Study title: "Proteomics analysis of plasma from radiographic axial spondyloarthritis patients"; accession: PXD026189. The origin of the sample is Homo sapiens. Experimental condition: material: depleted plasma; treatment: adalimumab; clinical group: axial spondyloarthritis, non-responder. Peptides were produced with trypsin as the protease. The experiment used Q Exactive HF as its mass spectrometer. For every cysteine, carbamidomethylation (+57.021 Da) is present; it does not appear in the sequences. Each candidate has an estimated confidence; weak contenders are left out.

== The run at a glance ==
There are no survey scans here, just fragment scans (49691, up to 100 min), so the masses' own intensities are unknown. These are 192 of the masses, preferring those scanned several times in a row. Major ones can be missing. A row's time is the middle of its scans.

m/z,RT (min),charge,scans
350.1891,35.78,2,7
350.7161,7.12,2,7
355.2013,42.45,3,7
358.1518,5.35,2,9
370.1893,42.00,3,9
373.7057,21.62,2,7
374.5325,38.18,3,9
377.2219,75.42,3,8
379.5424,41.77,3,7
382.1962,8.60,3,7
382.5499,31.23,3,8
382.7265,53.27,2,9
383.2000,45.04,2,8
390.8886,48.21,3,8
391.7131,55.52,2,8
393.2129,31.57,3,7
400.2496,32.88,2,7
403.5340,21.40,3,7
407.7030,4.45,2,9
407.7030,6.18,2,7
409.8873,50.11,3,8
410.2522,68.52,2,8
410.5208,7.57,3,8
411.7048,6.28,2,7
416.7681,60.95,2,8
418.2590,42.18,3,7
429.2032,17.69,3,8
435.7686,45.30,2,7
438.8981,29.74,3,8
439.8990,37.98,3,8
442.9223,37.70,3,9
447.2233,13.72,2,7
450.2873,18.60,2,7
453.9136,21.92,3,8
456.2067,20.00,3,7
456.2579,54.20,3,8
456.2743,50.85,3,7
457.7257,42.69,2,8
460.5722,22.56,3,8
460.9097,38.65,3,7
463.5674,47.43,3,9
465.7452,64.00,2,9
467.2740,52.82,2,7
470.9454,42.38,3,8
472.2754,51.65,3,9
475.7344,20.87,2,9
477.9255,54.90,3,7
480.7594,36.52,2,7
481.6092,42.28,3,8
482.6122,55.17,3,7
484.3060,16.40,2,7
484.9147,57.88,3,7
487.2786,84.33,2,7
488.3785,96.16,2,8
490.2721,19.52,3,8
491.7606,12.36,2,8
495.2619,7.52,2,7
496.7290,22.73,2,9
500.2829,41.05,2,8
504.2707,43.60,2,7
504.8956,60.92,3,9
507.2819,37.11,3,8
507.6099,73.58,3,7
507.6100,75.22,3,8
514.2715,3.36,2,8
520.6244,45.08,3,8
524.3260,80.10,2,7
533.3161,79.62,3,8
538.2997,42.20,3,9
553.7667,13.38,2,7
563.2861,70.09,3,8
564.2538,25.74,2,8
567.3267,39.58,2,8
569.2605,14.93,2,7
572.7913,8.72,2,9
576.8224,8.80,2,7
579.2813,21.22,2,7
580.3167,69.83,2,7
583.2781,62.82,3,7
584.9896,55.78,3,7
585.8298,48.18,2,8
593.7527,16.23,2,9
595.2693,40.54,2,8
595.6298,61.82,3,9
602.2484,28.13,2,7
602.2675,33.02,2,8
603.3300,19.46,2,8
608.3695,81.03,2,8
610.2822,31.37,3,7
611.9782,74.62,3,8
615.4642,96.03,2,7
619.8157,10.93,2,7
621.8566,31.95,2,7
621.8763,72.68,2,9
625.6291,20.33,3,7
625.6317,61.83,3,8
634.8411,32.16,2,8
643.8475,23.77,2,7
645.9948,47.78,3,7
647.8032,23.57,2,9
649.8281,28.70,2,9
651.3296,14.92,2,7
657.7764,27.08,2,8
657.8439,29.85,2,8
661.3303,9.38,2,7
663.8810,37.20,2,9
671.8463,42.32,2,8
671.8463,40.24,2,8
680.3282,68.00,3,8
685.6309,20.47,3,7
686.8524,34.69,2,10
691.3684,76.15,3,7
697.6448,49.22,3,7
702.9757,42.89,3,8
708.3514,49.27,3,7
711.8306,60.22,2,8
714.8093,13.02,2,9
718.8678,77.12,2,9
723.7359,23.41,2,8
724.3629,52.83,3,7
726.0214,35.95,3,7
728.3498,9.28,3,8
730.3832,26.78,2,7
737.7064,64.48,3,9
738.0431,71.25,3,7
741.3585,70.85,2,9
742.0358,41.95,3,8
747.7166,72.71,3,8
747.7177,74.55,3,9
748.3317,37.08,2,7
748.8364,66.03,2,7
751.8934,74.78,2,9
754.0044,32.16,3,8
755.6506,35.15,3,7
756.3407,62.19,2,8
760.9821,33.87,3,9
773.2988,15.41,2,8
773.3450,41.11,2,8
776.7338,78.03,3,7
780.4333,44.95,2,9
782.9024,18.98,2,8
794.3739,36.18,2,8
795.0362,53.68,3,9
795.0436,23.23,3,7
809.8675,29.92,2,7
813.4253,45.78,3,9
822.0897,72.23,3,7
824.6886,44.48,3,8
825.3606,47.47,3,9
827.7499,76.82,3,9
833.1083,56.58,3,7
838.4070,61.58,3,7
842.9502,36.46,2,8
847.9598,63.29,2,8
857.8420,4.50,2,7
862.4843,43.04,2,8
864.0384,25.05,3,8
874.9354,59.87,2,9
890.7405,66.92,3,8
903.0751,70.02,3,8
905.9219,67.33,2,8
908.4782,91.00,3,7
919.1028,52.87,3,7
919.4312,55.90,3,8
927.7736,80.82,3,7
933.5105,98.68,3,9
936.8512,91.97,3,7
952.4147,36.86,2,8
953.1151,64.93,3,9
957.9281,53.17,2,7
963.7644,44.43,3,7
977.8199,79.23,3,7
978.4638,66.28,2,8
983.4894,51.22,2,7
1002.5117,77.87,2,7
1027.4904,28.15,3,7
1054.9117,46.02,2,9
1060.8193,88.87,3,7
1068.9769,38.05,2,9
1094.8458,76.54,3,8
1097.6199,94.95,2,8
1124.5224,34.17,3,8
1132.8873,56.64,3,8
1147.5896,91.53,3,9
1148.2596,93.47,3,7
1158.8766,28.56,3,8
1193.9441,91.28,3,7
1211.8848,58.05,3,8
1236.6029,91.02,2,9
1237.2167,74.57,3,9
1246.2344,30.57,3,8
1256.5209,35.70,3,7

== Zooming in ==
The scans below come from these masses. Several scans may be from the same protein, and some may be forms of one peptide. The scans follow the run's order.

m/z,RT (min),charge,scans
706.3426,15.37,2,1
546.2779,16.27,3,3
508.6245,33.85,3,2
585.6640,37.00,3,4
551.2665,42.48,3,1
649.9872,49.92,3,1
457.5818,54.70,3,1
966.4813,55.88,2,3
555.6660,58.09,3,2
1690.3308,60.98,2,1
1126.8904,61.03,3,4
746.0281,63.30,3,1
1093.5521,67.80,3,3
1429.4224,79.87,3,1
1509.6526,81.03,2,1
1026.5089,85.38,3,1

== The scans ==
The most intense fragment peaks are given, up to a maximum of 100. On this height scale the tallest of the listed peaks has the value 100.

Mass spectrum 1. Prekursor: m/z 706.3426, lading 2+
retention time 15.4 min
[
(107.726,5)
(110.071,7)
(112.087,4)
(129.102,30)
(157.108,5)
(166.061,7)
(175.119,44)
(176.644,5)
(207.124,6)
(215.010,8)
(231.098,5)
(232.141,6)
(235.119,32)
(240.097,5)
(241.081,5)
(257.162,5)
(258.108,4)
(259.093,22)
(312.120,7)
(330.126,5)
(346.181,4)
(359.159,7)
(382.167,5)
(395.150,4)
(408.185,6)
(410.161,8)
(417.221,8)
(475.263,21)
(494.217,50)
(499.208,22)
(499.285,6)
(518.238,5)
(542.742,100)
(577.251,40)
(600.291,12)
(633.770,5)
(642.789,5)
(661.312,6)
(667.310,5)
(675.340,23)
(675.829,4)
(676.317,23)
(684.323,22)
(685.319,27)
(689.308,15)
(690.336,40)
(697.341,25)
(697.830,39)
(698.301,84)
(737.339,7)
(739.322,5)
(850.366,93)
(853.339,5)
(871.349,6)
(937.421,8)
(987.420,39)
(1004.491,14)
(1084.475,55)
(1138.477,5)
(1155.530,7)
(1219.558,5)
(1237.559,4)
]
Labelled peaks: 112.087 is imm. R-NH3, 157.108 is y(1)-H2O, 175.119 is y(1), 257.162 is b(2), 312.120 is EAE-H2O internal, 330.126 is EAE internal, 408.185 is b(3), 475.263 is y(4), 633.770 is y(11)-NH3++, 675.340 is y(6), 697.341 is prec-H2O++, 697.830 is prec-NH3++, 737.339 is b(6), 937.421 is b(8), 1004.491 is y(9), 1138.477 is y(10)-NH3, 1155.530 is y(10), 1219.558 is b(11)-H2O, 1237.559 is b(11)
Suggested sequence: KQELSEAEQATR + a sodium ion in place of a proton (+21.982 Da) (site open) (0.40)

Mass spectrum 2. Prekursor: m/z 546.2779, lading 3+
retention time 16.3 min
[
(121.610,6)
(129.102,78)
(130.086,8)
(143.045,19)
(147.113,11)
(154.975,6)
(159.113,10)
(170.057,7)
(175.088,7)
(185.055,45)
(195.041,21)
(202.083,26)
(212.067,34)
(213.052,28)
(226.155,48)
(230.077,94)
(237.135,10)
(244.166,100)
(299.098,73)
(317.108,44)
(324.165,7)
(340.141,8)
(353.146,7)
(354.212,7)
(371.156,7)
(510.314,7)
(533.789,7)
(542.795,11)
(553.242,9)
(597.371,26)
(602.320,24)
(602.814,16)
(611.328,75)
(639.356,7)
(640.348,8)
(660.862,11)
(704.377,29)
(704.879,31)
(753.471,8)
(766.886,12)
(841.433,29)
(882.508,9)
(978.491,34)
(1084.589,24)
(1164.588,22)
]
Labelled peaks: 129.102 is y(1)-H2O, 130.086 is y(1)-NH3, 147.113 is y(1), 202.083 is a(2), 212.067 is b(2)-H2O, 213.052 is b(2)-NH3, 226.155 is y(2)-H2O, 230.077 is b(2), 237.135 is VH internal, 244.166 is y(2), 299.098 is b(3)-H2O, 317.108 is b(3), 324.165 is SVH internal, 340.141 is HW(ox) internal, 354.212 is PQK internal, 510.314 is RPQK internal, 533.789 is y(8)-H2O++, 542.795 is y(8)++, 553.242 is b(5), 597.371 is y(5), 602.320 is y(9)-H2O++, 602.814 is y(9)-NH3++, 611.328 is y(9)++, 660.862 is y(10)++, 704.377 is y(11)++, 704.879 is y(11)++ iso1, 753.471 is y(6), 882.508 is y(7), 1084.589 is y(8)
Suggested sequence: DNSVHW(ox)ERPQKPK (0.90)

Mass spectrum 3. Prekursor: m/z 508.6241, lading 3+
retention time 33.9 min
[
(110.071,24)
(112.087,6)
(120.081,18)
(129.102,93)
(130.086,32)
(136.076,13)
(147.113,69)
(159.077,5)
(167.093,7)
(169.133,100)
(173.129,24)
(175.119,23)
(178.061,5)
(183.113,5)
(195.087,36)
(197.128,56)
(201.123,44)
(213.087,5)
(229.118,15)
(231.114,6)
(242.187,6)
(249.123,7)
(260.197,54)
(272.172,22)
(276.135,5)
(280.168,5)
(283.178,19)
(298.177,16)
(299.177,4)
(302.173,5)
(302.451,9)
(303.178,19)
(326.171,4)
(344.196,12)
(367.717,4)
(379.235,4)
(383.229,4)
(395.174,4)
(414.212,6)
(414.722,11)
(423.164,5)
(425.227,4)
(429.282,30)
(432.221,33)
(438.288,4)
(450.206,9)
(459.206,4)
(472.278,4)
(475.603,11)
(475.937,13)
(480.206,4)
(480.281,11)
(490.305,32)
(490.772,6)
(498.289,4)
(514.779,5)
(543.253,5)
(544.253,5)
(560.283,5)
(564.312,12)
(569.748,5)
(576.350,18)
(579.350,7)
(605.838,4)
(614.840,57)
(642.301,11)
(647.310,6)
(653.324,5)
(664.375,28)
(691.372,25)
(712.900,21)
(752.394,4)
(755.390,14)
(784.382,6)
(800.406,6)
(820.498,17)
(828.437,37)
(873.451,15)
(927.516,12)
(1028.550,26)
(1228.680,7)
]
Labelled peaks: 110.071 is imm. H, 120.081 is imm. F, 129.102 is y(1)-H2O, 130.086 is y(1)-NH3, 147.113 is y(1), 169.133 is a(2), 173.129 is VT-CO internal, 183.113 is VT-H2O internal, 197.128 is b(2), 201.123 is VT internal, 280.168 is y(5)-NH3++, 283.178 is PGK internal, 298.177 is PVT internal, 302.173 is TVT internal, 379.235 is b(4)-H2O, 414.722 is y(7)++, 429.282 is y(4), 475.603 is y(13)+++, 475.937 is y(13)+++ iso1, 498.289 is PVTVT internal, 514.779 is y(9)++, 564.312 is y(10)++, 576.350 is y(5), 579.350 is b(6)-H2O, 605.838 is y(11)-H2O++, 614.840 is y(11)++, 664.375 is y(12)++, 691.372 is y(6), 712.900 is y(13)++, 828.437 is y(7), 927.516 is y(8), 1028.550 is y(9), 1228.680 is y(11)
Suggested sequence: VPVTVTVHDFPGKK (0.99)

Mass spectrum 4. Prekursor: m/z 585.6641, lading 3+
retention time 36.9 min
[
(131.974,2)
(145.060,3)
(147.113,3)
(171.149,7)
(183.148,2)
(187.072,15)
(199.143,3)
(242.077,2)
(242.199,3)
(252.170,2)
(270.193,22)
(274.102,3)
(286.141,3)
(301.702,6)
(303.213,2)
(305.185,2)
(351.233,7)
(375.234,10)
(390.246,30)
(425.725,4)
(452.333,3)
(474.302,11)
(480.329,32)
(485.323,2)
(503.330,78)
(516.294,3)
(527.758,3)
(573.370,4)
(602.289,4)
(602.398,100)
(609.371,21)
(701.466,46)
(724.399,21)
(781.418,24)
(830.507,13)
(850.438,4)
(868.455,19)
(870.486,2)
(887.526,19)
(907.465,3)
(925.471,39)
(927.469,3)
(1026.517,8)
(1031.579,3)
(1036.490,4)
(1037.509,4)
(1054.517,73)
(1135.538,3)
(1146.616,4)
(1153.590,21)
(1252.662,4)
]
Labelled peaks: 145.060 is GS internal, 147.113 is y(1), 171.149 is VV-CO internal, 187.072 is GE internal, 199.143 is VV internal, 242.199 is a(2), 252.170 is y(4)++, 270.193 is b(2), 274.102 is SGE internal, 286.141 is GEV internal, 301.702 is y(5)++, 303.213 is y(2), 305.185 is b(5)++, 351.233 is y(6)++, 390.246 is y(3), 425.725 is b(8)-H2O++, 452.333 is a(4), 480.329 is b(4), 485.323 is y(4)-H2O, 503.330 is y(4), 516.294 is y(10)++, 527.758 is b(10)++, 602.398 is y(5), 609.371 is b(5), 701.466 is y(6), 724.399 is b(6), 781.418 is b(7), 830.507 is y(7), 850.438 is b(8)-H2O, 868.455 is b(8), 887.526 is y(8), 907.465 is b(9)-H2O, 925.471 is b(9), 1026.517 is a(10), 1031.579 is y(10), 1054.517 is b(10), 1146.616 is y(11), 1153.590 is b(11), 1252.662 is b(12)
Suggested sequence: RIPIEDGSGEVVLSRK (0.99)

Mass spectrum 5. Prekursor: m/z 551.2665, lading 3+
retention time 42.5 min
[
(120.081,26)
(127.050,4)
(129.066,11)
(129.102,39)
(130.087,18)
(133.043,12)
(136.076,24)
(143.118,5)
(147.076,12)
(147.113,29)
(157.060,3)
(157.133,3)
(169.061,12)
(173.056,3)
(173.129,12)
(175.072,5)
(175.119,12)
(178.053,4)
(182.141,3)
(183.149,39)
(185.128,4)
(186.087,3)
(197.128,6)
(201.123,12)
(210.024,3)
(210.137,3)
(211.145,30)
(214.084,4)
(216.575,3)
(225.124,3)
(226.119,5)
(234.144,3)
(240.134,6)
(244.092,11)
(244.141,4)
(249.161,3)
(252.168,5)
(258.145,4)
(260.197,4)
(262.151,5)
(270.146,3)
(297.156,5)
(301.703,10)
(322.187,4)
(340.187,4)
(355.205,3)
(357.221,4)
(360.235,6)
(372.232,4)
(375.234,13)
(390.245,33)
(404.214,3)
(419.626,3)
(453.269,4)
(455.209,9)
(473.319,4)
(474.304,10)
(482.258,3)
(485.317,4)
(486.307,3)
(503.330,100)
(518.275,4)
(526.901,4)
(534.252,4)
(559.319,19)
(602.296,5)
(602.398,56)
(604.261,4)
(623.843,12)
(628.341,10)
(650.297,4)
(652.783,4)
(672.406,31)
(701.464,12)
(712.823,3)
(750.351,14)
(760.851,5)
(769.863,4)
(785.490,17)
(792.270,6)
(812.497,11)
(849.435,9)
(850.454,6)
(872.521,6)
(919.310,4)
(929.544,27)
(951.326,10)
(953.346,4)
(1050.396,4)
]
Against scan 4, this peptide measures about 103.19 Da lighter. The peaks in common include scan 4's y(1), y(3), y(4), y(4)++, y(5), y(5)++ and y(6). Shifted by that mass: scan 4's b(10) to 951.326 (b(9) here), b(11) to 1050.396 (b(10) here).
Labelled peaks: 129.102 is y(1)-H2O, 130.087 is y(1)-NH3, 147.113 is y(1), 173.129 is LS-CO internal, 183.149 is a(2), 201.123 is LS internal, 211.145 is b(2), 244.141 is SR internal, 252.168 is y(4)++, 301.703 is y(5)++, 340.187 is PIE internal, 372.232 is y(3)-H2O, 390.245 is y(3), 453.269 is b(4), 485.317 is y(4)-H2O, 486.307 is y(4)-NH3, 503.330 is y(4), 602.398 is y(5), 701.464 is y(6), 712.823 is y(13)-NH3++, 760.851 is y(14)-H2O++, 769.863 is y(14)++, 812.497 is y(7)-H2O, 951.326 is b(9), 1050.396 is b(10)
Suggested sequence: IPIEDGSGEVVLSRK with an iron(III) ion in place of three protons (+52.911 Da); the site is not settled (0.90)

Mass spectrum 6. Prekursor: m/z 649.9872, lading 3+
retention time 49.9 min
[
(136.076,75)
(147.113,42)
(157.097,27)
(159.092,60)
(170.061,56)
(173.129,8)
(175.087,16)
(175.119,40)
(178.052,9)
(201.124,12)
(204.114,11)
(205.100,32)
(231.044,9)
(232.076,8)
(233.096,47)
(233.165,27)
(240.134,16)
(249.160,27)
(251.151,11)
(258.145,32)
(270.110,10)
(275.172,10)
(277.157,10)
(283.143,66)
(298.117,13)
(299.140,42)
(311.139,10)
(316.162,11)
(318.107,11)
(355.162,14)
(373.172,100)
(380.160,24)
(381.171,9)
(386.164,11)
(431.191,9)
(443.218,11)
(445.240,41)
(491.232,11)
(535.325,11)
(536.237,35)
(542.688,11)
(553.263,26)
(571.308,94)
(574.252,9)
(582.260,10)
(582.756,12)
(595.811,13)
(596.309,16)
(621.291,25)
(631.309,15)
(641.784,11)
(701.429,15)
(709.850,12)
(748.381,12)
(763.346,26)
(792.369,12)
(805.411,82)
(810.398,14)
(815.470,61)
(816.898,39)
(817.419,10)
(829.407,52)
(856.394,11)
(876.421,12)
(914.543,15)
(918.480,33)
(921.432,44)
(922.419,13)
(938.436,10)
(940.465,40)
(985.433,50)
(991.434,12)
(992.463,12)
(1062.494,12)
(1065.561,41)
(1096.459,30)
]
Labelled peaks: 147.113 is y(1), 159.092 is imm. W, 316.162 is b(2), 373.172 is y(8)-H2O++, 431.191 is b(3), 445.240 is y(5), 709.850 is y(14)++, 763.346 is y(8), 792.369 is b(14)-NH3++, 816.898 is y(16)++, 829.407 is b(15)++, 876.421 is y(9), 940.465 is b(8)-NH3, 991.434 is y(10), 1062.494 is y(11)
Suggested sequence: IW(ox)DVVEKADIGCTPGSGK (0.75)

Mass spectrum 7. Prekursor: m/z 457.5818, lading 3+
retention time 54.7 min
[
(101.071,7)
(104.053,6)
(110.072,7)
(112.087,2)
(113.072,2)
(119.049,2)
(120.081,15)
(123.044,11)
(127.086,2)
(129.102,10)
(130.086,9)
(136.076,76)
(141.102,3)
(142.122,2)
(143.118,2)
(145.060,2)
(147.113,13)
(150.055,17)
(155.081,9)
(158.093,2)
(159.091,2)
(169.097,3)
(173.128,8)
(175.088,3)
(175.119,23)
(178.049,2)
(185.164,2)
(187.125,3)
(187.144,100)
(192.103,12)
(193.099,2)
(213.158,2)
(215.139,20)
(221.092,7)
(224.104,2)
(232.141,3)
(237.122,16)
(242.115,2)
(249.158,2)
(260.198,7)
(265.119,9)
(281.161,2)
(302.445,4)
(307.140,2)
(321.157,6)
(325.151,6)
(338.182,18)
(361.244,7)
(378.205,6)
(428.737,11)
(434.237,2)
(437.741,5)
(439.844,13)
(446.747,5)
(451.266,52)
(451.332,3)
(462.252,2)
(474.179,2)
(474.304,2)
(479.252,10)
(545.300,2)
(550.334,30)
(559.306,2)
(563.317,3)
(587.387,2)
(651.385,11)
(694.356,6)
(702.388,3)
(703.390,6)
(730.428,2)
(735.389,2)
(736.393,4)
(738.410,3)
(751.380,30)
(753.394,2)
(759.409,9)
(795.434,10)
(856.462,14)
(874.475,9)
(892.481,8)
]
Labelled peaks: 112.087 is imm. R-NH3, 127.086 is PG-CO internal, 136.076 is imm. Y, 145.060 is GS internal, 155.081 is PG internal, 158.093 is y(1)-NH3, 175.119 is y(1), 185.164 is VL-CO internal, 187.144 is a(2), 213.158 is VL internal, 215.139 is b(2), 224.104 is PGS-H2O internal, 237.122 is YT-CO internal, 242.115 is PGS internal, 265.119 is YT internal, 321.157 is y(2)-NH3, 338.182 is y(2), 378.205 is b(3), 434.237 is y(3)-NH3, 437.741 is y(8)-H2O++, 446.747 is y(8)++, 451.266 is y(3), 479.252 is b(4), 550.334 is y(4), 651.385 is y(5), 738.410 is y(6), 795.434 is y(7), 874.475 is y(8)-H2O, 892.481 is y(8)
Suggested sequence: TIYTPGSTVLYR (0.99)

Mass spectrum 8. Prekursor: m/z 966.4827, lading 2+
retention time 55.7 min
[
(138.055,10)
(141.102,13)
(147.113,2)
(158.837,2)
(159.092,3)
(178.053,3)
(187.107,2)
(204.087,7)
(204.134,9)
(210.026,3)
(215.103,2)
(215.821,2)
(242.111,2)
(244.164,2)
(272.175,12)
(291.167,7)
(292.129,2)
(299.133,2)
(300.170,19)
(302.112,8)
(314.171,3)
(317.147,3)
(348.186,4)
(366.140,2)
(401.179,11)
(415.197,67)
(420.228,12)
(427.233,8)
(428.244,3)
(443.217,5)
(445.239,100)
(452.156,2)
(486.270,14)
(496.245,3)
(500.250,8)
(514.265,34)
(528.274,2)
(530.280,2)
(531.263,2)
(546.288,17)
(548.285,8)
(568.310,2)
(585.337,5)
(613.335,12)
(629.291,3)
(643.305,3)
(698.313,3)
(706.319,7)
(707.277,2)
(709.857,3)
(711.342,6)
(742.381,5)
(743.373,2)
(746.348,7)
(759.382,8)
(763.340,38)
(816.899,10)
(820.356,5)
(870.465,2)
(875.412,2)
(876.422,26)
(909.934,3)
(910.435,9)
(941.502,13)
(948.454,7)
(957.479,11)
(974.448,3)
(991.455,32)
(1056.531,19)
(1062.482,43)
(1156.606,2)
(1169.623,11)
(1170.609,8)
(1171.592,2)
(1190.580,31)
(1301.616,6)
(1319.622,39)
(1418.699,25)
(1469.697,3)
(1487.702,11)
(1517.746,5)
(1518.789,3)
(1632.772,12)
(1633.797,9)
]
Labelled peaks: 147.113 is y(1), 159.092 is imm. W, 187.107 is y(2)-NH3, 204.134 is y(2), 215.103 is DV internal, 242.111 is PGS internal, 272.175 is a(2), 291.167 is y(3), 299.133 is PGSG internal, 300.170 is b(2), 302.112 is WD internal, 314.171 is DVV internal, 348.186 is y(4), 401.179 is WDV internal, 415.197 is b(3), 427.233 is y(5)-H2O, 445.239 is y(5), 486.270 is a(4), 500.250 is WDVV internal, 514.265 is b(4), 528.274 is y(6)-H2O, 546.288 is y(6), 585.337 is a(5), 613.335 is b(5), 706.319 is y(7), 709.857 is y(14)++, 742.381 is b(6), 759.382 is y(15)++, 763.340 is y(8), 816.899 is y(16)++, 870.465 is b(7), 876.422 is y(9), 909.934 is y(17)++, 941.502 is b(8), 957.479 is prec-H2O++, 991.455 is y(10), 1056.531 is b(9), 1062.482 is y(11), 1169.623 is b(10), 1190.580 is y(12), 1301.616 is y(13)-H2O, 1319.622 is y(13), 1418.699 is y(14), 1469.697 is b(13)-H2O, 1487.702 is b(13), 1517.746 is y(15), 1632.772 is y(16)
Suggested sequence: IWDVVEKADIGCTPGSGK (0.99)

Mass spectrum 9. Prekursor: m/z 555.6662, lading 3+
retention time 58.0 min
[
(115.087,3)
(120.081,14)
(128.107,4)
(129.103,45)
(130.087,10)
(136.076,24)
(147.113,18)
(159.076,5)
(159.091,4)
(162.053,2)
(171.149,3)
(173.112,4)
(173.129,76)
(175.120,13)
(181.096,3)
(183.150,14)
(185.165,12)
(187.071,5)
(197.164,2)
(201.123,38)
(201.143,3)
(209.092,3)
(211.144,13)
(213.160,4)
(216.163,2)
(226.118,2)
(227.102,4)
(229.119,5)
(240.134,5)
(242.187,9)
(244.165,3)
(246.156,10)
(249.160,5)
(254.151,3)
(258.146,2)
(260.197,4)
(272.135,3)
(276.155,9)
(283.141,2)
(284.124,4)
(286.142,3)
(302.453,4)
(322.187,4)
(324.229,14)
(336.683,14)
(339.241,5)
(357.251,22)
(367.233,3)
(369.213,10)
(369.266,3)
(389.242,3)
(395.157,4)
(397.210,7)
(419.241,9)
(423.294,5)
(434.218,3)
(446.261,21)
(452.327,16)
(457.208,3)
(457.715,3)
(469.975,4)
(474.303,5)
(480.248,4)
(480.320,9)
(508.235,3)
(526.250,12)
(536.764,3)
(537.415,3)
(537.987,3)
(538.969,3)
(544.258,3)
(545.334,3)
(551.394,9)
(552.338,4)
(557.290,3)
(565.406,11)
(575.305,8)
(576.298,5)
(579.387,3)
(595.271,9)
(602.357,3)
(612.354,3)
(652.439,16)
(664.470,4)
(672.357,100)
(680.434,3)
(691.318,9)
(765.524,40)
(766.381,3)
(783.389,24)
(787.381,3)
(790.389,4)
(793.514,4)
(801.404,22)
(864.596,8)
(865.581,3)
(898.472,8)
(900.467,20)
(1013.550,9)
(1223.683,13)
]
Labelled peaks: 129.103 is y(1)-H2O, 130.087 is y(1)-NH3, 147.113 is y(1), 159.076 is EG-CO internal, 173.129 is a(2), 183.150 is PL-CO internal, 185.165 is VI-CO internal, 187.071 is EG internal, 201.123 is b(2), 209.092 is EP-H2O internal, 211.144 is PL internal, 213.160 is VI internal, 227.102 is EP internal, 229.119 is VE internal, 242.187 is IK internal, 258.146 is y(2)-H2O, 276.155 is y(2), 284.124 is PEG internal, 324.229 is PLL internal, 336.683 is y(6)++, 339.241 is IKP internal, 389.242 is y(3), 397.210 is PEGL internal, 423.294 is PLLV internal, 446.261 is y(4), 452.327 is IKPL internal, 526.250 is PEGLE internal, 552.338 is PLLVE internal, 557.290 is y(5)-H2O, 575.305 is y(5), 612.354 is y(11)++, 652.439 is b(6), 672.357 is y(6), 765.524 is b(7), 783.389 is y(7)-H2O, 801.404 is y(7), 864.596 is b(8), 900.467 is y(8), 1013.550 is y(9), 1223.683 is y(11)
Suggested sequence: TVIKPLLVEPEGLEK (0.99)

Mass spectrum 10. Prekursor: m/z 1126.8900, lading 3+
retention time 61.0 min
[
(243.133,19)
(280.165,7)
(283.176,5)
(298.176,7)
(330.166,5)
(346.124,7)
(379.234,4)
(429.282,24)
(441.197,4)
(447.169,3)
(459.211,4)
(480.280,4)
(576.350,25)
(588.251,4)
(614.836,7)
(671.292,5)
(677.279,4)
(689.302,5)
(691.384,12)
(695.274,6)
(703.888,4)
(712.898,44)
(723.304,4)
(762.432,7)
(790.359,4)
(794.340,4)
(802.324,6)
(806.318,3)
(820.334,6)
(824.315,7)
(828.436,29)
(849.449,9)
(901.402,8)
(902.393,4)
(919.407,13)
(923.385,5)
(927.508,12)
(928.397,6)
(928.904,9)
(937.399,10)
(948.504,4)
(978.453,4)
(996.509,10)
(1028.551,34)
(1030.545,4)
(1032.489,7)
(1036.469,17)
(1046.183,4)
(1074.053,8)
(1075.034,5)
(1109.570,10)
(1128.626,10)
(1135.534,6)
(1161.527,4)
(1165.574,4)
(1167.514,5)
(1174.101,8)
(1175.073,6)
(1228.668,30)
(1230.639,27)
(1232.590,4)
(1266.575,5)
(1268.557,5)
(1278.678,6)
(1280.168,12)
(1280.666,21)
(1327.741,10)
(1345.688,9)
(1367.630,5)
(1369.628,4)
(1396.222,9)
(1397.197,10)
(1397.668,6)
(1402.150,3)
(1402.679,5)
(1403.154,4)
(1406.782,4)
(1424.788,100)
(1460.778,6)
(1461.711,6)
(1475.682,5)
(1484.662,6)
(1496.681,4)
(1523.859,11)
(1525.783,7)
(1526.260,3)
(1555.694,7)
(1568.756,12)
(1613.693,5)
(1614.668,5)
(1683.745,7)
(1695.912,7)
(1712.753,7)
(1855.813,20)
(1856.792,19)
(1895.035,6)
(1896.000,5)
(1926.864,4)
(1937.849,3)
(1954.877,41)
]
Relative to scan 3, the neutral mass is about 1854.80 Da heavier. Shared peaks include that scan's y(5), y(6), y(7), y(8), y(9), y(11), y(11)++ and y(13)++.
Labelled peaks: 243.133 is b(2), 280.165 is y(5)-NH3++, 283.176 is PGK internal, 298.176 is PVT internal, 330.166 is b(3), 346.124 is ESE internal, 429.282 is y(4), 441.197 is b(4)-H2O, 447.169 is SEET internal, 459.211 is b(4), 576.350 is y(5), 588.251 is b(5), 614.836 is y(11)++, 671.292 is b(6)-H2O, 689.302 is b(6), 691.384 is y(6), 703.888 is y(13)-H2O++, 712.898 is y(13)++, 762.432 is y(14)++, 802.324 is b(7)-H2O, 820.334 is b(7), 828.436 is y(7), 901.402 is b(8)-H2O, 919.407 is b(8), 927.508 is y(8), 928.397 is b(17)++, 928.904 is b(17)++ iso1, 996.509 is y(19)-H2O++, 1028.551 is y(9), 1032.489 is b(9), 1046.183 is y(29)+++, 1074.053 is y(20)++, 1109.570 is y(21)++, 1161.527 is b(10), 1165.574 is y(22)-NH3++, 1174.101 is y(22)++, 1228.668 is y(11), 1230.639 is y(23)++, 1232.590 is b(11), 1280.168 is y(24)++, 1280.666 is y(24)++ iso1, 1327.741 is y(12), 1345.688 is y(25)++, 1369.628 is b(12), 1396.222 is y(26)++, 1402.150 is b(26)++, 1406.782 is y(13)-H2O, 1424.788 is y(13), 1475.682 is b(27)++, 1484.662 is b(13), 1523.859 is y(14), 1555.694 is b(14), 1568.756 is y(29)++, 1683.745 is b(15), 1695.912 is y(16), 1855.813 is b(17), 1895.035 is y(18), 1926.864 is a(18), 1937.849 is b(18)-NH3, 1954.877 is b(18)
Suggested sequence: LESEETMVLEAHDAQGDVPVTVTVHDFPGKK (0.99)

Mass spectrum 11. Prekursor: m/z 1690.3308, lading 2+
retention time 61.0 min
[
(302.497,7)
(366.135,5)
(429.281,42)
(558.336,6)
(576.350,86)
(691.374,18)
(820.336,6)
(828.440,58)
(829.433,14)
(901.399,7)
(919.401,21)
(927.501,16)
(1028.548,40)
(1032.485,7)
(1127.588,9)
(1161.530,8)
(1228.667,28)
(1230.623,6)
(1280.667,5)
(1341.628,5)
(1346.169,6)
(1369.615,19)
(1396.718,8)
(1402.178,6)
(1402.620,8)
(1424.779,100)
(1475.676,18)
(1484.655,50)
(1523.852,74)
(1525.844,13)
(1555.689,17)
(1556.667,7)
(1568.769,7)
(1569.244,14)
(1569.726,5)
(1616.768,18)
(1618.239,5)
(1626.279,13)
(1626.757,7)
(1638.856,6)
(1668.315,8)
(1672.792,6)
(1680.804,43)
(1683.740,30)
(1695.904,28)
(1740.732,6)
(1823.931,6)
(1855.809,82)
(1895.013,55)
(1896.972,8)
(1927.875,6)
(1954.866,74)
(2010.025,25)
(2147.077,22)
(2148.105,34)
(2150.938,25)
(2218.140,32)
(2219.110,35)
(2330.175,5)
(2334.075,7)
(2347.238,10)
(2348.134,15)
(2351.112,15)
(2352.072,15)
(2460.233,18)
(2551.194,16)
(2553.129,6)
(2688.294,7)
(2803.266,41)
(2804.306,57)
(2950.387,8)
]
Labelled peaks: 429.281 is y(4), 576.350 is y(5), 691.374 is y(6), 820.336 is b(7), 828.440 is y(7), 901.399 is b(8)-H2O, 919.401 is b(8), 927.501 is y(8), 1028.548 is y(9), 1032.485 is b(9), 1161.530 is b(10), 1228.667 is y(11), 1230.623 is y(23)++, 1341.628 is a(12), 1369.615 is b(12), 1402.178 is b(26)++, 1424.779 is y(13), 1475.676 is b(27)++, 1484.655 is b(13), 1523.852 is y(14), 1555.689 is b(14), 1568.769 is y(29)++, 1616.768 is b(30)++, 1638.856 is y(15), 1680.804 is prec-H2O++, 1683.740 is b(15), 1695.904 is y(16), 1823.931 is y(17), 1855.809 is b(17), 1895.013 is y(18), 1954.866 is b(18), 2010.025 is y(19), 2147.077 is y(20), 2218.140 is y(21), 2330.175 is y(22)-NH3, 2334.075 is b(22)-NH3, 2351.112 is b(22), 2460.233 is y(23), 2551.194 is b(24), 2688.294 is b(25), 2803.266 is b(26), 2950.387 is b(27)
Suggested sequence: LESEETMVLEAHDAQGDVPVTVTVHDFPGKK via the M+1 peak (0.99)

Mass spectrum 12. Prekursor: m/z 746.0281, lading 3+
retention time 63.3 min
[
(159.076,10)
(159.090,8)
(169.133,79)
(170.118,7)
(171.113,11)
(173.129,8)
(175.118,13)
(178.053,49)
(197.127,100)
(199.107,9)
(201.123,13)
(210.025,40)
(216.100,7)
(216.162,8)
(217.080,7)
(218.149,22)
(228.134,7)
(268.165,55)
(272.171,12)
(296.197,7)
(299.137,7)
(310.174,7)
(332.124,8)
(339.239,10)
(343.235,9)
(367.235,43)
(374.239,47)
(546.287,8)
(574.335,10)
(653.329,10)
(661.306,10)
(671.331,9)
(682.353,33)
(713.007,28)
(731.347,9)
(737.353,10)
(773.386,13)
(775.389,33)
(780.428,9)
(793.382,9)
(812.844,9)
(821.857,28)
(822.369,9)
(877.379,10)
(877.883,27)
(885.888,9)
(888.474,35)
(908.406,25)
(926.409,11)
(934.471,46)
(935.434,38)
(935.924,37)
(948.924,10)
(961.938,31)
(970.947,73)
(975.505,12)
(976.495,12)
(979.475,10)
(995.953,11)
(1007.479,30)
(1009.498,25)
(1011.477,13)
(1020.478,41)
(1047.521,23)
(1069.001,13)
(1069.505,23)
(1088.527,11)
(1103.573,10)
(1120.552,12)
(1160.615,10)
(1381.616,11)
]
Labelled peaks: 169.133 is a(2), 171.113 is VA internal, 197.127 is b(2), 201.123 is y(2)-NH3, 218.149 is y(2), 228.134 is VQ internal, 268.165 is PVA internal, 296.197 is b(3), 339.239 is a(4), 367.235 is b(4), 374.239 is y(4), 546.287 is y(6), 713.007 is y(21)+++, 775.389 is y(8), 780.428 is b(8), 821.857 is y(16)++, 877.379 is y(17)-NH3++, 885.888 is y(17)++, 888.474 is y(9), 926.409 is y(18)-H2O++, 935.434 is y(18)++, 961.938 is y(19)-H2O++, 970.947 is y(19)++, 975.505 is y(10), 1011.477 is y(20)-H2O++, 1020.478 is y(20)++, 1069.001 is y(21)++, 1069.505 is y(21)++ iso1, 1103.573 is y(11)
Suggested sequence: VPVAVQGEDTVQSLTQGDGVAK + a calcium ion in place of two protons (+37.947 Da) (site open) (0.90)

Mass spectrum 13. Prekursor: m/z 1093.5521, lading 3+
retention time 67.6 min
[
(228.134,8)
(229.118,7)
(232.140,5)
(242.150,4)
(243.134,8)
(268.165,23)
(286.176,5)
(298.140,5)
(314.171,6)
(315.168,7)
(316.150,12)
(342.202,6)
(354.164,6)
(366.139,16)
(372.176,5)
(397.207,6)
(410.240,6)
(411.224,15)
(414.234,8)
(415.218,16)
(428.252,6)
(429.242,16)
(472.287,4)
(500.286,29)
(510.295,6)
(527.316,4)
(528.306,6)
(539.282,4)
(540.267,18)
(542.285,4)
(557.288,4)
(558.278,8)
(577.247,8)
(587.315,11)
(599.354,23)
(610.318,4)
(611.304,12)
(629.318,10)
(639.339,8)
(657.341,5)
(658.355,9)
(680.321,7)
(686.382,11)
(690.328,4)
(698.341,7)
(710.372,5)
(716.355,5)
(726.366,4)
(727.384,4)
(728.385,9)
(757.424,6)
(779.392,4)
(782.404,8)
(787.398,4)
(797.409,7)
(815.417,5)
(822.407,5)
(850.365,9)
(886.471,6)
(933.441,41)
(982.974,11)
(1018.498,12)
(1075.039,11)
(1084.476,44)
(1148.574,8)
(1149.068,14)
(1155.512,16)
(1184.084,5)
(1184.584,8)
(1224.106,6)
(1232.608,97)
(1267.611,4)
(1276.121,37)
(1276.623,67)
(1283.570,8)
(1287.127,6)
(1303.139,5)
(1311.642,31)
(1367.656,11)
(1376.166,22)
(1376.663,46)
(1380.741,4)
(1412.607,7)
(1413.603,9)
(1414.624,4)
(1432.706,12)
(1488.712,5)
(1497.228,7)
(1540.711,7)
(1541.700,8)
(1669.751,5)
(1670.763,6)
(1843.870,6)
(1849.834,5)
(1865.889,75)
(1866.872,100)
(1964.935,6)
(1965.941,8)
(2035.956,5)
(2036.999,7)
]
Labelled peaks: 229.118 is VQ(deam) internal, 232.140 is y(2), 243.134 is Q(deam)L internal, 268.165 is b(3)-H2O, 286.176 is b(3), 298.140 is SVQ(deam)-H2O internal, 314.171 is LEA internal, 316.150 is SVQ(deam) internal, 342.202 is VQ(deam)L internal, 354.164 is Q(deam)LE-H2O internal, 372.176 is Q(deam)LE internal, 397.207 is b(4)-H2O, 415.218 is b(4), 500.286 is PAFLA internal, 510.295 is b(5)-H2O, 528.306 is b(5), 577.247 is y(5), 599.354 is PAFLAV internal, 639.339 is b(6)-H2O, 657.341 is b(6), 690.328 is y(6), 710.372 is b(7)-H2O, 728.385 is b(7), 797.409 is b(8)-H2O, 815.417 is b(8), 850.365 is y(7), 933.441 is y(16)++, 982.974 is y(17)++, 1018.498 is y(18)++, 1075.039 is y(19)++, 1084.476 is y(9), 1148.574 is y(20)++, 1149.068 is y(20)++ iso1, 1155.512 is y(10), 1184.084 is y(21)++, 1184.584 is y(21)++ iso1, 1224.106 is y(22)-NH3++, 1232.608 is y(22)++, 1267.611 is y(23)-NH3++, 1276.121 is y(23)++, 1276.623 is y(23)++ iso1, 1283.570 is y(11), 1303.139 is y(24)-NH3++, 1311.642 is y(24)++, 1367.656 is y(25)-NH3++, 1376.166 is y(25)++, 1376.663 is y(25)++ iso1, 1412.607 is y(12), 1413.603 is y(12) iso1, 1432.706 is y(26)++, 1488.712 is y(27)-NH3++, 1497.228 is y(27)++, 1540.711 is y(13), 1669.751 is y(14), 1670.763 is y(14) iso1, 1865.889 is y(16), 1964.935 is y(17), 1965.941 is y(17) iso1, 2035.956 is y(18)
Suggested sequence: VSVQ(deam)LEASPAFLAVPVEKEQAPHCICANGR (0.98)

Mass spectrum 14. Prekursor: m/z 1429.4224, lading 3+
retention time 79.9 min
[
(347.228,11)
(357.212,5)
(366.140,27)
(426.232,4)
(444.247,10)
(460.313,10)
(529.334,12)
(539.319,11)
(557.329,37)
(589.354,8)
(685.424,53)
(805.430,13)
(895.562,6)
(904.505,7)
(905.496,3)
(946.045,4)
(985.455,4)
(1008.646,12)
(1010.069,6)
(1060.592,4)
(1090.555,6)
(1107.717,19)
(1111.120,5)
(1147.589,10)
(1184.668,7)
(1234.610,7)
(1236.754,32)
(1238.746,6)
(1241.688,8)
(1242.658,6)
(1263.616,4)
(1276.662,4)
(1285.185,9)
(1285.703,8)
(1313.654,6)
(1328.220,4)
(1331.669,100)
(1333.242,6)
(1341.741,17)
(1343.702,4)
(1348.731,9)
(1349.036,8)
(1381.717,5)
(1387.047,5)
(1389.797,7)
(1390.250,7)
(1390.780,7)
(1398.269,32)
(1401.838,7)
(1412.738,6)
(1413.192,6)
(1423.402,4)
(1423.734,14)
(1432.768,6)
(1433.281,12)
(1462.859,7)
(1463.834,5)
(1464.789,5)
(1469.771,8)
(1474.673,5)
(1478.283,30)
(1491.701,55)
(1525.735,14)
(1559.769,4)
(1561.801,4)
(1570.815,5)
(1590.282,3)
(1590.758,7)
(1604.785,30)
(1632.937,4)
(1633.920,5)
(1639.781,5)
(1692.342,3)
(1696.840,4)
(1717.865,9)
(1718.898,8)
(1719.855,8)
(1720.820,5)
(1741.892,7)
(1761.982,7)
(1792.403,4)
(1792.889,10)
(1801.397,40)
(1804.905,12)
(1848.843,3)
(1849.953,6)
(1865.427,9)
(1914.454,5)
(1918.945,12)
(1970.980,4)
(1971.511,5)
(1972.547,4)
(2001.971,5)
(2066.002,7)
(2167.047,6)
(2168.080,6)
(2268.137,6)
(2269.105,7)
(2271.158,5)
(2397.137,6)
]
Labelled peaks: 347.228 is y(3), 426.232 is b(4)-H2O, 444.247 is b(4), 460.313 is y(4), 529.334 is a(5), 539.319 is b(5)-H2O, 557.329 is b(5), 589.354 is y(5), 685.424 is b(6), 805.430 is y(7), 895.562 is b(8), 904.505 is y(8), 1008.646 is b(9), 1010.069 is b(18)++, 1060.592 is b(19)++, 1090.555 is y(10), 1107.717 is b(10), 1111.120 is b(20)++, 1147.589 is y(11), 1184.668 is b(21)++, 1234.610 is y(12), 1236.754 is b(11), 1241.688 is b(22)++, 1276.662 is b(23)-NH3++, 1285.185 is b(23)++, 1313.654 is y(13)-H2O, 1331.669 is y(13), 1333.242 is b(24)-NH3++, 1341.741 is b(24)++, 1398.269 is b(25)++, 1423.402 is prec-H2O+++, 1423.734 is prec-NH3+++, 1462.859 is b(13), 1469.771 is b(26)-NH3++, 1474.673 is y(14)-NH3, 1478.283 is b(26)++, 1491.701 is y(14), 1525.735 is y(28)++, 1561.801 is b(28)-NH3++, 1590.282 is y(29)++, 1604.785 is y(15), 1632.937 is b(15), 1639.781 is y(30)++, 1717.865 is y(16), 1761.982 is b(16), 1792.403 is y(33)-H2O++, 1792.889 is y(33)-NH3++, 1801.397 is y(33)++, 1804.905 is y(17), 1865.427 is y(34)++, 1918.945 is y(18), 1971.511 is y(36)++, 2066.002 is y(19), 2167.047 is y(20), 2268.137 is y(21), 2397.137 is y(22)
Suggested sequence: KDTVIKPLLVEPEGLEKETTFNSLLCPSGGEVSEELSLK (0.99)

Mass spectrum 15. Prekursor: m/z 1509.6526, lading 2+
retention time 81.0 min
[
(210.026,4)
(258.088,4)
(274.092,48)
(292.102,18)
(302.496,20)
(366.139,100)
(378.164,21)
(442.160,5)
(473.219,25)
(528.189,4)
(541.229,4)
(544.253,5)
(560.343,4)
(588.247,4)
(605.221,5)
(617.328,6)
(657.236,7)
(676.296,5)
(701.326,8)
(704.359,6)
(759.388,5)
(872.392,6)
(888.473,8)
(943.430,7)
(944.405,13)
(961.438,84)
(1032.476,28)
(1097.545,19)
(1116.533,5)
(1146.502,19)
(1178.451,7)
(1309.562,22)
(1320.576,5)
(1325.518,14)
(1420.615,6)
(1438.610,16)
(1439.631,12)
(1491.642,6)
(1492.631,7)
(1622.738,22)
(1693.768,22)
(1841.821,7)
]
Labelled peaks: 258.088 is PC internal, 378.164 is b(3), 442.160 is YDY internal, 473.219 is PCSK internal, 541.229 is b(4), 588.247 is PCSKD internal, 605.221 is YDYY internal, 617.328 is y(6), 701.326 is PCSKDL internal, 704.359 is y(7), 943.430 is y(9)-H2O, 944.405 is y(9)-NH3, 961.438 is y(9), 1032.476 is y(10), 1146.502 is y(11), 1178.451 is b(9), 1309.562 is y(12), 1325.518 is b(10), 1420.615 is y(13)-H2O, 1438.610 is y(13), 1491.642 is b(12)-H2O, 1492.631 is y(14)-NH3, 1622.738 is y(15), 1693.768 is y(16)
Suggested sequence: VYDYYETDEFAIAEYNAPCSKDLGNA (0.90)

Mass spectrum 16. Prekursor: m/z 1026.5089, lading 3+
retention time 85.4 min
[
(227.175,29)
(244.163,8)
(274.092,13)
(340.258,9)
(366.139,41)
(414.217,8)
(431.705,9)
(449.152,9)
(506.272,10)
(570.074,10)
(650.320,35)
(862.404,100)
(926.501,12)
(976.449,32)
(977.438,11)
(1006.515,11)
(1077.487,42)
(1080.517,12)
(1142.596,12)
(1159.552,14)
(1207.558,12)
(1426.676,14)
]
Labelled peaks: 414.217 is KPGM internal, 431.705 is y(8)++, 506.272 is y(4), 650.320 is y(6), 862.404 is y(8), 976.449 is y(9), 1077.487 is y(10), 1159.552 is y(11)-NH3
Suggested sequence: TPKYFKPGMPFDLMVFVTNPDGSPAYR via the M+2 peak (0.60)

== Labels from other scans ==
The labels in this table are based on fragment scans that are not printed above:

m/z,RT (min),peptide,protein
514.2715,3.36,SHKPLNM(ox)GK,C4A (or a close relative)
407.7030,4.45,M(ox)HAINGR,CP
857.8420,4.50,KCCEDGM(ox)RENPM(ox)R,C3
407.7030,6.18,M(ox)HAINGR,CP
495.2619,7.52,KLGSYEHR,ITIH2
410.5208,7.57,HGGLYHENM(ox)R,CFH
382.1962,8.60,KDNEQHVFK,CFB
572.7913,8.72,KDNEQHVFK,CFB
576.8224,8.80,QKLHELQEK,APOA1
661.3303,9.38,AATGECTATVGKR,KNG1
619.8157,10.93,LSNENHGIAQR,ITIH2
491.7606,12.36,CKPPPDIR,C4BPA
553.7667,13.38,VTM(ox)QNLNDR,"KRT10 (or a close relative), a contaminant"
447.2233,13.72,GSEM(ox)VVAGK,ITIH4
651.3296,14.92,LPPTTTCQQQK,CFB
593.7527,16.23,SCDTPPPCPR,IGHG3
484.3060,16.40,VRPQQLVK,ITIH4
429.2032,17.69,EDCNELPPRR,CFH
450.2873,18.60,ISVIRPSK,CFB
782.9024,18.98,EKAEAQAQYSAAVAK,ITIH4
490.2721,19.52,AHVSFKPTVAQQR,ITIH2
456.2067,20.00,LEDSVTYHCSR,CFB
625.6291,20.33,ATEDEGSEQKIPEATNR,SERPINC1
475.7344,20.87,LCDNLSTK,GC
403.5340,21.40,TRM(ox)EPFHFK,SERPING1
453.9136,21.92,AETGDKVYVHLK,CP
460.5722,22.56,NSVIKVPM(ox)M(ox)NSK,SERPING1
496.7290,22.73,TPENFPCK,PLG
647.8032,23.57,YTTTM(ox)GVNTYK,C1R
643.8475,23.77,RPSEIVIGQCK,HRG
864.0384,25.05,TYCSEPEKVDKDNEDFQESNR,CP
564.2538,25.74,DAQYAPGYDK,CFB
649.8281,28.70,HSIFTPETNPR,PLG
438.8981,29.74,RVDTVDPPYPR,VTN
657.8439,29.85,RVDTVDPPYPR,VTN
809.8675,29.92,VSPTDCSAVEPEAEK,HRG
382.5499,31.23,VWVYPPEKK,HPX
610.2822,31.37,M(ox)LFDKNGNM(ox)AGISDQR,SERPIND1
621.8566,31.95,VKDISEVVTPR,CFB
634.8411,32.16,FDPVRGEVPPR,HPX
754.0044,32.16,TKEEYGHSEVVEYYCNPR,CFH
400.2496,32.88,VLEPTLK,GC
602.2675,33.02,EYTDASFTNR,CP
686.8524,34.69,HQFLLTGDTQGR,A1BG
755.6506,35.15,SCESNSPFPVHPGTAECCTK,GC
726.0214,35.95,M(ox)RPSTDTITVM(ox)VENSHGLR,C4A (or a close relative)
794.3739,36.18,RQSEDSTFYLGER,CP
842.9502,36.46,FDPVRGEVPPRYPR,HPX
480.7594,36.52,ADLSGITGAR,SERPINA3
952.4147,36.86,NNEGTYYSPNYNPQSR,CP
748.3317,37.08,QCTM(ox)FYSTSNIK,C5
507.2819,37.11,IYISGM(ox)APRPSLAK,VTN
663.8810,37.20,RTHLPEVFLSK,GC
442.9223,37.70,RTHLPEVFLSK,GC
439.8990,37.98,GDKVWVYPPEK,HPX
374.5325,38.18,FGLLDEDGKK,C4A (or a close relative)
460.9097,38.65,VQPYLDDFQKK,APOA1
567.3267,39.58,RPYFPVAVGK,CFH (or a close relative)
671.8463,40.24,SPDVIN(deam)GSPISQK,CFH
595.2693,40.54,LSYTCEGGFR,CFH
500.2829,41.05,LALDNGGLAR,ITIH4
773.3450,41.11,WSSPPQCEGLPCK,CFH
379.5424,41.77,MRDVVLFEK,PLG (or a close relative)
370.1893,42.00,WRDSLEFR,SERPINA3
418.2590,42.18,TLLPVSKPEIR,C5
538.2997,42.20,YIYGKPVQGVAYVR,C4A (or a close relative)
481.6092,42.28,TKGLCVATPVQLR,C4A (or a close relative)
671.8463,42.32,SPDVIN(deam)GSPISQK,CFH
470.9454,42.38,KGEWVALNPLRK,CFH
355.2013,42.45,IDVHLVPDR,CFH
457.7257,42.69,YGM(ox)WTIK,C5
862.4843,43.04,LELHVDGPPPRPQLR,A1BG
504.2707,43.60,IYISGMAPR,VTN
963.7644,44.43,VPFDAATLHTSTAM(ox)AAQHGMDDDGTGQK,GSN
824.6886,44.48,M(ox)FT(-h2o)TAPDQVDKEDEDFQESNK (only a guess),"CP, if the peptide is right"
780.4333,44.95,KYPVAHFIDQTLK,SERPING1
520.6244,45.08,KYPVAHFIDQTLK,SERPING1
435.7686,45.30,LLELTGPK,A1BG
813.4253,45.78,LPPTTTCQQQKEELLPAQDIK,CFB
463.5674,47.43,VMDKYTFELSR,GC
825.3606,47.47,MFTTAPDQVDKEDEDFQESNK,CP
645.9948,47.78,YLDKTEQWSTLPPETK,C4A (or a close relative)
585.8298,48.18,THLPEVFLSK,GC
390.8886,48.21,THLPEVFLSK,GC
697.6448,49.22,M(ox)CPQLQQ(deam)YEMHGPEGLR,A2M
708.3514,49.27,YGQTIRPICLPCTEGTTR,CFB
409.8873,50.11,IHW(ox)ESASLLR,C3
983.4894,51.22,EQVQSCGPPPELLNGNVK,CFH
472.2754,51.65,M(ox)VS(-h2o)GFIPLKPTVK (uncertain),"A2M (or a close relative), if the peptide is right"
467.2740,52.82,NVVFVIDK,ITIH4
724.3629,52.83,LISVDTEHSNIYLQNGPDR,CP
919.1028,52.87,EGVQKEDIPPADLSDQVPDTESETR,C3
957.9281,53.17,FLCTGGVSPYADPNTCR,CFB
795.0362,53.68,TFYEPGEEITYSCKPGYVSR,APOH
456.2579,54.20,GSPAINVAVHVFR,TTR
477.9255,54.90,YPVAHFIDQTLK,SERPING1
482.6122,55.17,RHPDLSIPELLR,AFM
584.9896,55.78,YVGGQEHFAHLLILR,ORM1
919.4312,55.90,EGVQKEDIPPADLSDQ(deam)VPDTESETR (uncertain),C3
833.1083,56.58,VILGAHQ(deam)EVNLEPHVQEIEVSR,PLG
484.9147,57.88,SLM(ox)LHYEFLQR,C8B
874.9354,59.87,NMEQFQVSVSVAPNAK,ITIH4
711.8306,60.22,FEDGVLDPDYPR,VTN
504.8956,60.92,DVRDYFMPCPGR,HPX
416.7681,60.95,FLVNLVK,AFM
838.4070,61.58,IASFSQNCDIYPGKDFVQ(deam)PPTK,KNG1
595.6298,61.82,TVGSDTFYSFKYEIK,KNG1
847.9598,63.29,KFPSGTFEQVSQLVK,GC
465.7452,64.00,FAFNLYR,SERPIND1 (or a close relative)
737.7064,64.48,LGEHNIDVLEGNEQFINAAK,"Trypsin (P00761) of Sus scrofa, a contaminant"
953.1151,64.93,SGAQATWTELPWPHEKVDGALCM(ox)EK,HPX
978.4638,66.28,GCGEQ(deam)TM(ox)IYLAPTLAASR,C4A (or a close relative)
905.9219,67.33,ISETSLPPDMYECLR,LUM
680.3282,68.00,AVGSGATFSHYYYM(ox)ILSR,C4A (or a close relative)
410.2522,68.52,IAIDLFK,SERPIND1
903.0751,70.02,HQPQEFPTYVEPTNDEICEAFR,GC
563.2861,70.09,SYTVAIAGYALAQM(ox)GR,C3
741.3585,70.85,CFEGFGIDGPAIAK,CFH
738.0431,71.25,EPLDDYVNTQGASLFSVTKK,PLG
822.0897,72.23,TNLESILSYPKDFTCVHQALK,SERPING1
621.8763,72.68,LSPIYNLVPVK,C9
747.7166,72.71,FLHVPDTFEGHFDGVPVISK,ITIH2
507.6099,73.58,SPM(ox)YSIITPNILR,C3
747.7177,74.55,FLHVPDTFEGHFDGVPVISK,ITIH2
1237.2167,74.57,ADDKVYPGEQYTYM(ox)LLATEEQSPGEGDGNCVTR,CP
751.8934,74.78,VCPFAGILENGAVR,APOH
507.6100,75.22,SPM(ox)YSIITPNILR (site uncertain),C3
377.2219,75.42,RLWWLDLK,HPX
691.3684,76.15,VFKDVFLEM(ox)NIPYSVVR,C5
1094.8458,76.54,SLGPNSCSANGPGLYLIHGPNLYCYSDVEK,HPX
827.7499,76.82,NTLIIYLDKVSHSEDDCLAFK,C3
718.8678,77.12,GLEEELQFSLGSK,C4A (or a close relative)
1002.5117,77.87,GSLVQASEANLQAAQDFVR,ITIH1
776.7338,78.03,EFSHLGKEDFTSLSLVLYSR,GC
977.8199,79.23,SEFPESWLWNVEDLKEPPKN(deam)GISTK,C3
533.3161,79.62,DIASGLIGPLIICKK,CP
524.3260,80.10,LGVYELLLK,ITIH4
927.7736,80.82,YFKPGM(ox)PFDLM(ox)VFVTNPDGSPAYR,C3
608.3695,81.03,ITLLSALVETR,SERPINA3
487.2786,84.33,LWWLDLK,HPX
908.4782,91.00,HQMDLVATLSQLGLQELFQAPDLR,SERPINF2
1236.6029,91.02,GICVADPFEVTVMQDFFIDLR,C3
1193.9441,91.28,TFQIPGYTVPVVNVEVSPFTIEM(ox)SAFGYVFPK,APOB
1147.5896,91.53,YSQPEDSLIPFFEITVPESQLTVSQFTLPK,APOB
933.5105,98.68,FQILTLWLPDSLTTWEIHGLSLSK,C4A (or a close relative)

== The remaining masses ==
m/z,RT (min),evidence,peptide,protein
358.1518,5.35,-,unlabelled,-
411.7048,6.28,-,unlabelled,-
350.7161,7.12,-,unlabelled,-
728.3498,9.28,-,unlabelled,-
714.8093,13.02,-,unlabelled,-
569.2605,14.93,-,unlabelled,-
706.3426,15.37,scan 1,KQELSEAEQATR + a sodium ion in place of a proton (+21.982 Da) (site open) (only a guess),"C3, if the peptide is right"
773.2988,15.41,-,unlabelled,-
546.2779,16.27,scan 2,DNSVHW(ox)ERPQKPK,A2M
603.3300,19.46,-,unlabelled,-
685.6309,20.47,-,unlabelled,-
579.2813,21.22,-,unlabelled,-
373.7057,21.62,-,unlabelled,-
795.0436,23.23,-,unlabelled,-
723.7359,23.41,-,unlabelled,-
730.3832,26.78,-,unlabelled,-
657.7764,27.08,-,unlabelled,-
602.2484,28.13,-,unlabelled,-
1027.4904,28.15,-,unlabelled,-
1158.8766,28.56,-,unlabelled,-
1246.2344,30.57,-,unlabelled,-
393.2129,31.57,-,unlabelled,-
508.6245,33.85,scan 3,VPVTVTVHDFPGKK,C3
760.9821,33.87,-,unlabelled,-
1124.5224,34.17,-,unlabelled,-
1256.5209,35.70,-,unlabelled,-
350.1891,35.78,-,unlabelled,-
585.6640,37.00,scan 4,RIPIEDGSGEVVLSRK,C3
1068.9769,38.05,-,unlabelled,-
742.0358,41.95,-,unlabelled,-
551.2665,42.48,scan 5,IPIEDGSGEVVLSRK with an iron(III) ion in place of three protons (+52.911 Da); the site is not settled,C3
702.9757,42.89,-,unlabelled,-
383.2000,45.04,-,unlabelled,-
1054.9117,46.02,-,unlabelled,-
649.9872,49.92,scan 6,IW(ox)DVVEKADIGCTPGSGK (uncertain),"C3, if the peptide is right"
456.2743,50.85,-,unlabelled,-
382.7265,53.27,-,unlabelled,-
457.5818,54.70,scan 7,TIYTPGSTVLYR,C3
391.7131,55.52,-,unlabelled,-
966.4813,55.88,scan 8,IWDVVEKADIGCTPGSGK,C3
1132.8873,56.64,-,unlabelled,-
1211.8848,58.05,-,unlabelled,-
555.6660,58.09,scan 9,TVIKPLLVEPEGLEK,A2M
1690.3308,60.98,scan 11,LESEETMVLEAHDAQGDVPVTVTVHDFPGKK via the M+1 peak,C3
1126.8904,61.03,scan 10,LESEETMVLEAHDAQGDVPVTVTVHDFPGKK,C3
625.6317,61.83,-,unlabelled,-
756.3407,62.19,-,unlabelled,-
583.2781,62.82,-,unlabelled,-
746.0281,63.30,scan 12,VPVAVQGEDTVQSLTQGDGVAK + a calcium ion in place of two protons (+37.947 Da) (site open),C3
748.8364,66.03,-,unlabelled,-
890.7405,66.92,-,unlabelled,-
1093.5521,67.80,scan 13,VSVQ(deam)LEASPAFLAVPVEKEQAPHCICANGR,A2M
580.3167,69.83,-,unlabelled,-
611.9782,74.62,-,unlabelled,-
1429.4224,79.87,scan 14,KDTVIKPLLVEPEGLEKETTFNSLLCPSGGEVSEELSLK,A2M
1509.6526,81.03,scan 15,VYDYYETDEFAIAEYNAPCSKDLGNA,A2M
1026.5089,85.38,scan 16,TPKYFKPGMPFDLMVFVTNPDGSPAYR via the M+2 peak (uncertain),"C3, if the peptide is right"
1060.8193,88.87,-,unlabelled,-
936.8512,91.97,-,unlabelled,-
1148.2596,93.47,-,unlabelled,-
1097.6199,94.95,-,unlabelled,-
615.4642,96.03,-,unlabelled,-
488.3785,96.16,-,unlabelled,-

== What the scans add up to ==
- Scans 2, 9, 13, 14 and 15: 5 peptides of Alpha-2-macroglobulin (A2M, P01023). These scans cover residues 824-853, 896-934, 1178-1190 and 1449-1474 of its 1474 residues.
- Scans 3, 4, 5, 7, 8, 10, 11 and 12: 7 peptides of Complement C3 (C3, P01024). These scans cover residues 36-66, 137-148, 290-305, 387-408 and 616-633 of its 1663 residues. Scans 1, 6 and 16 may belong here too.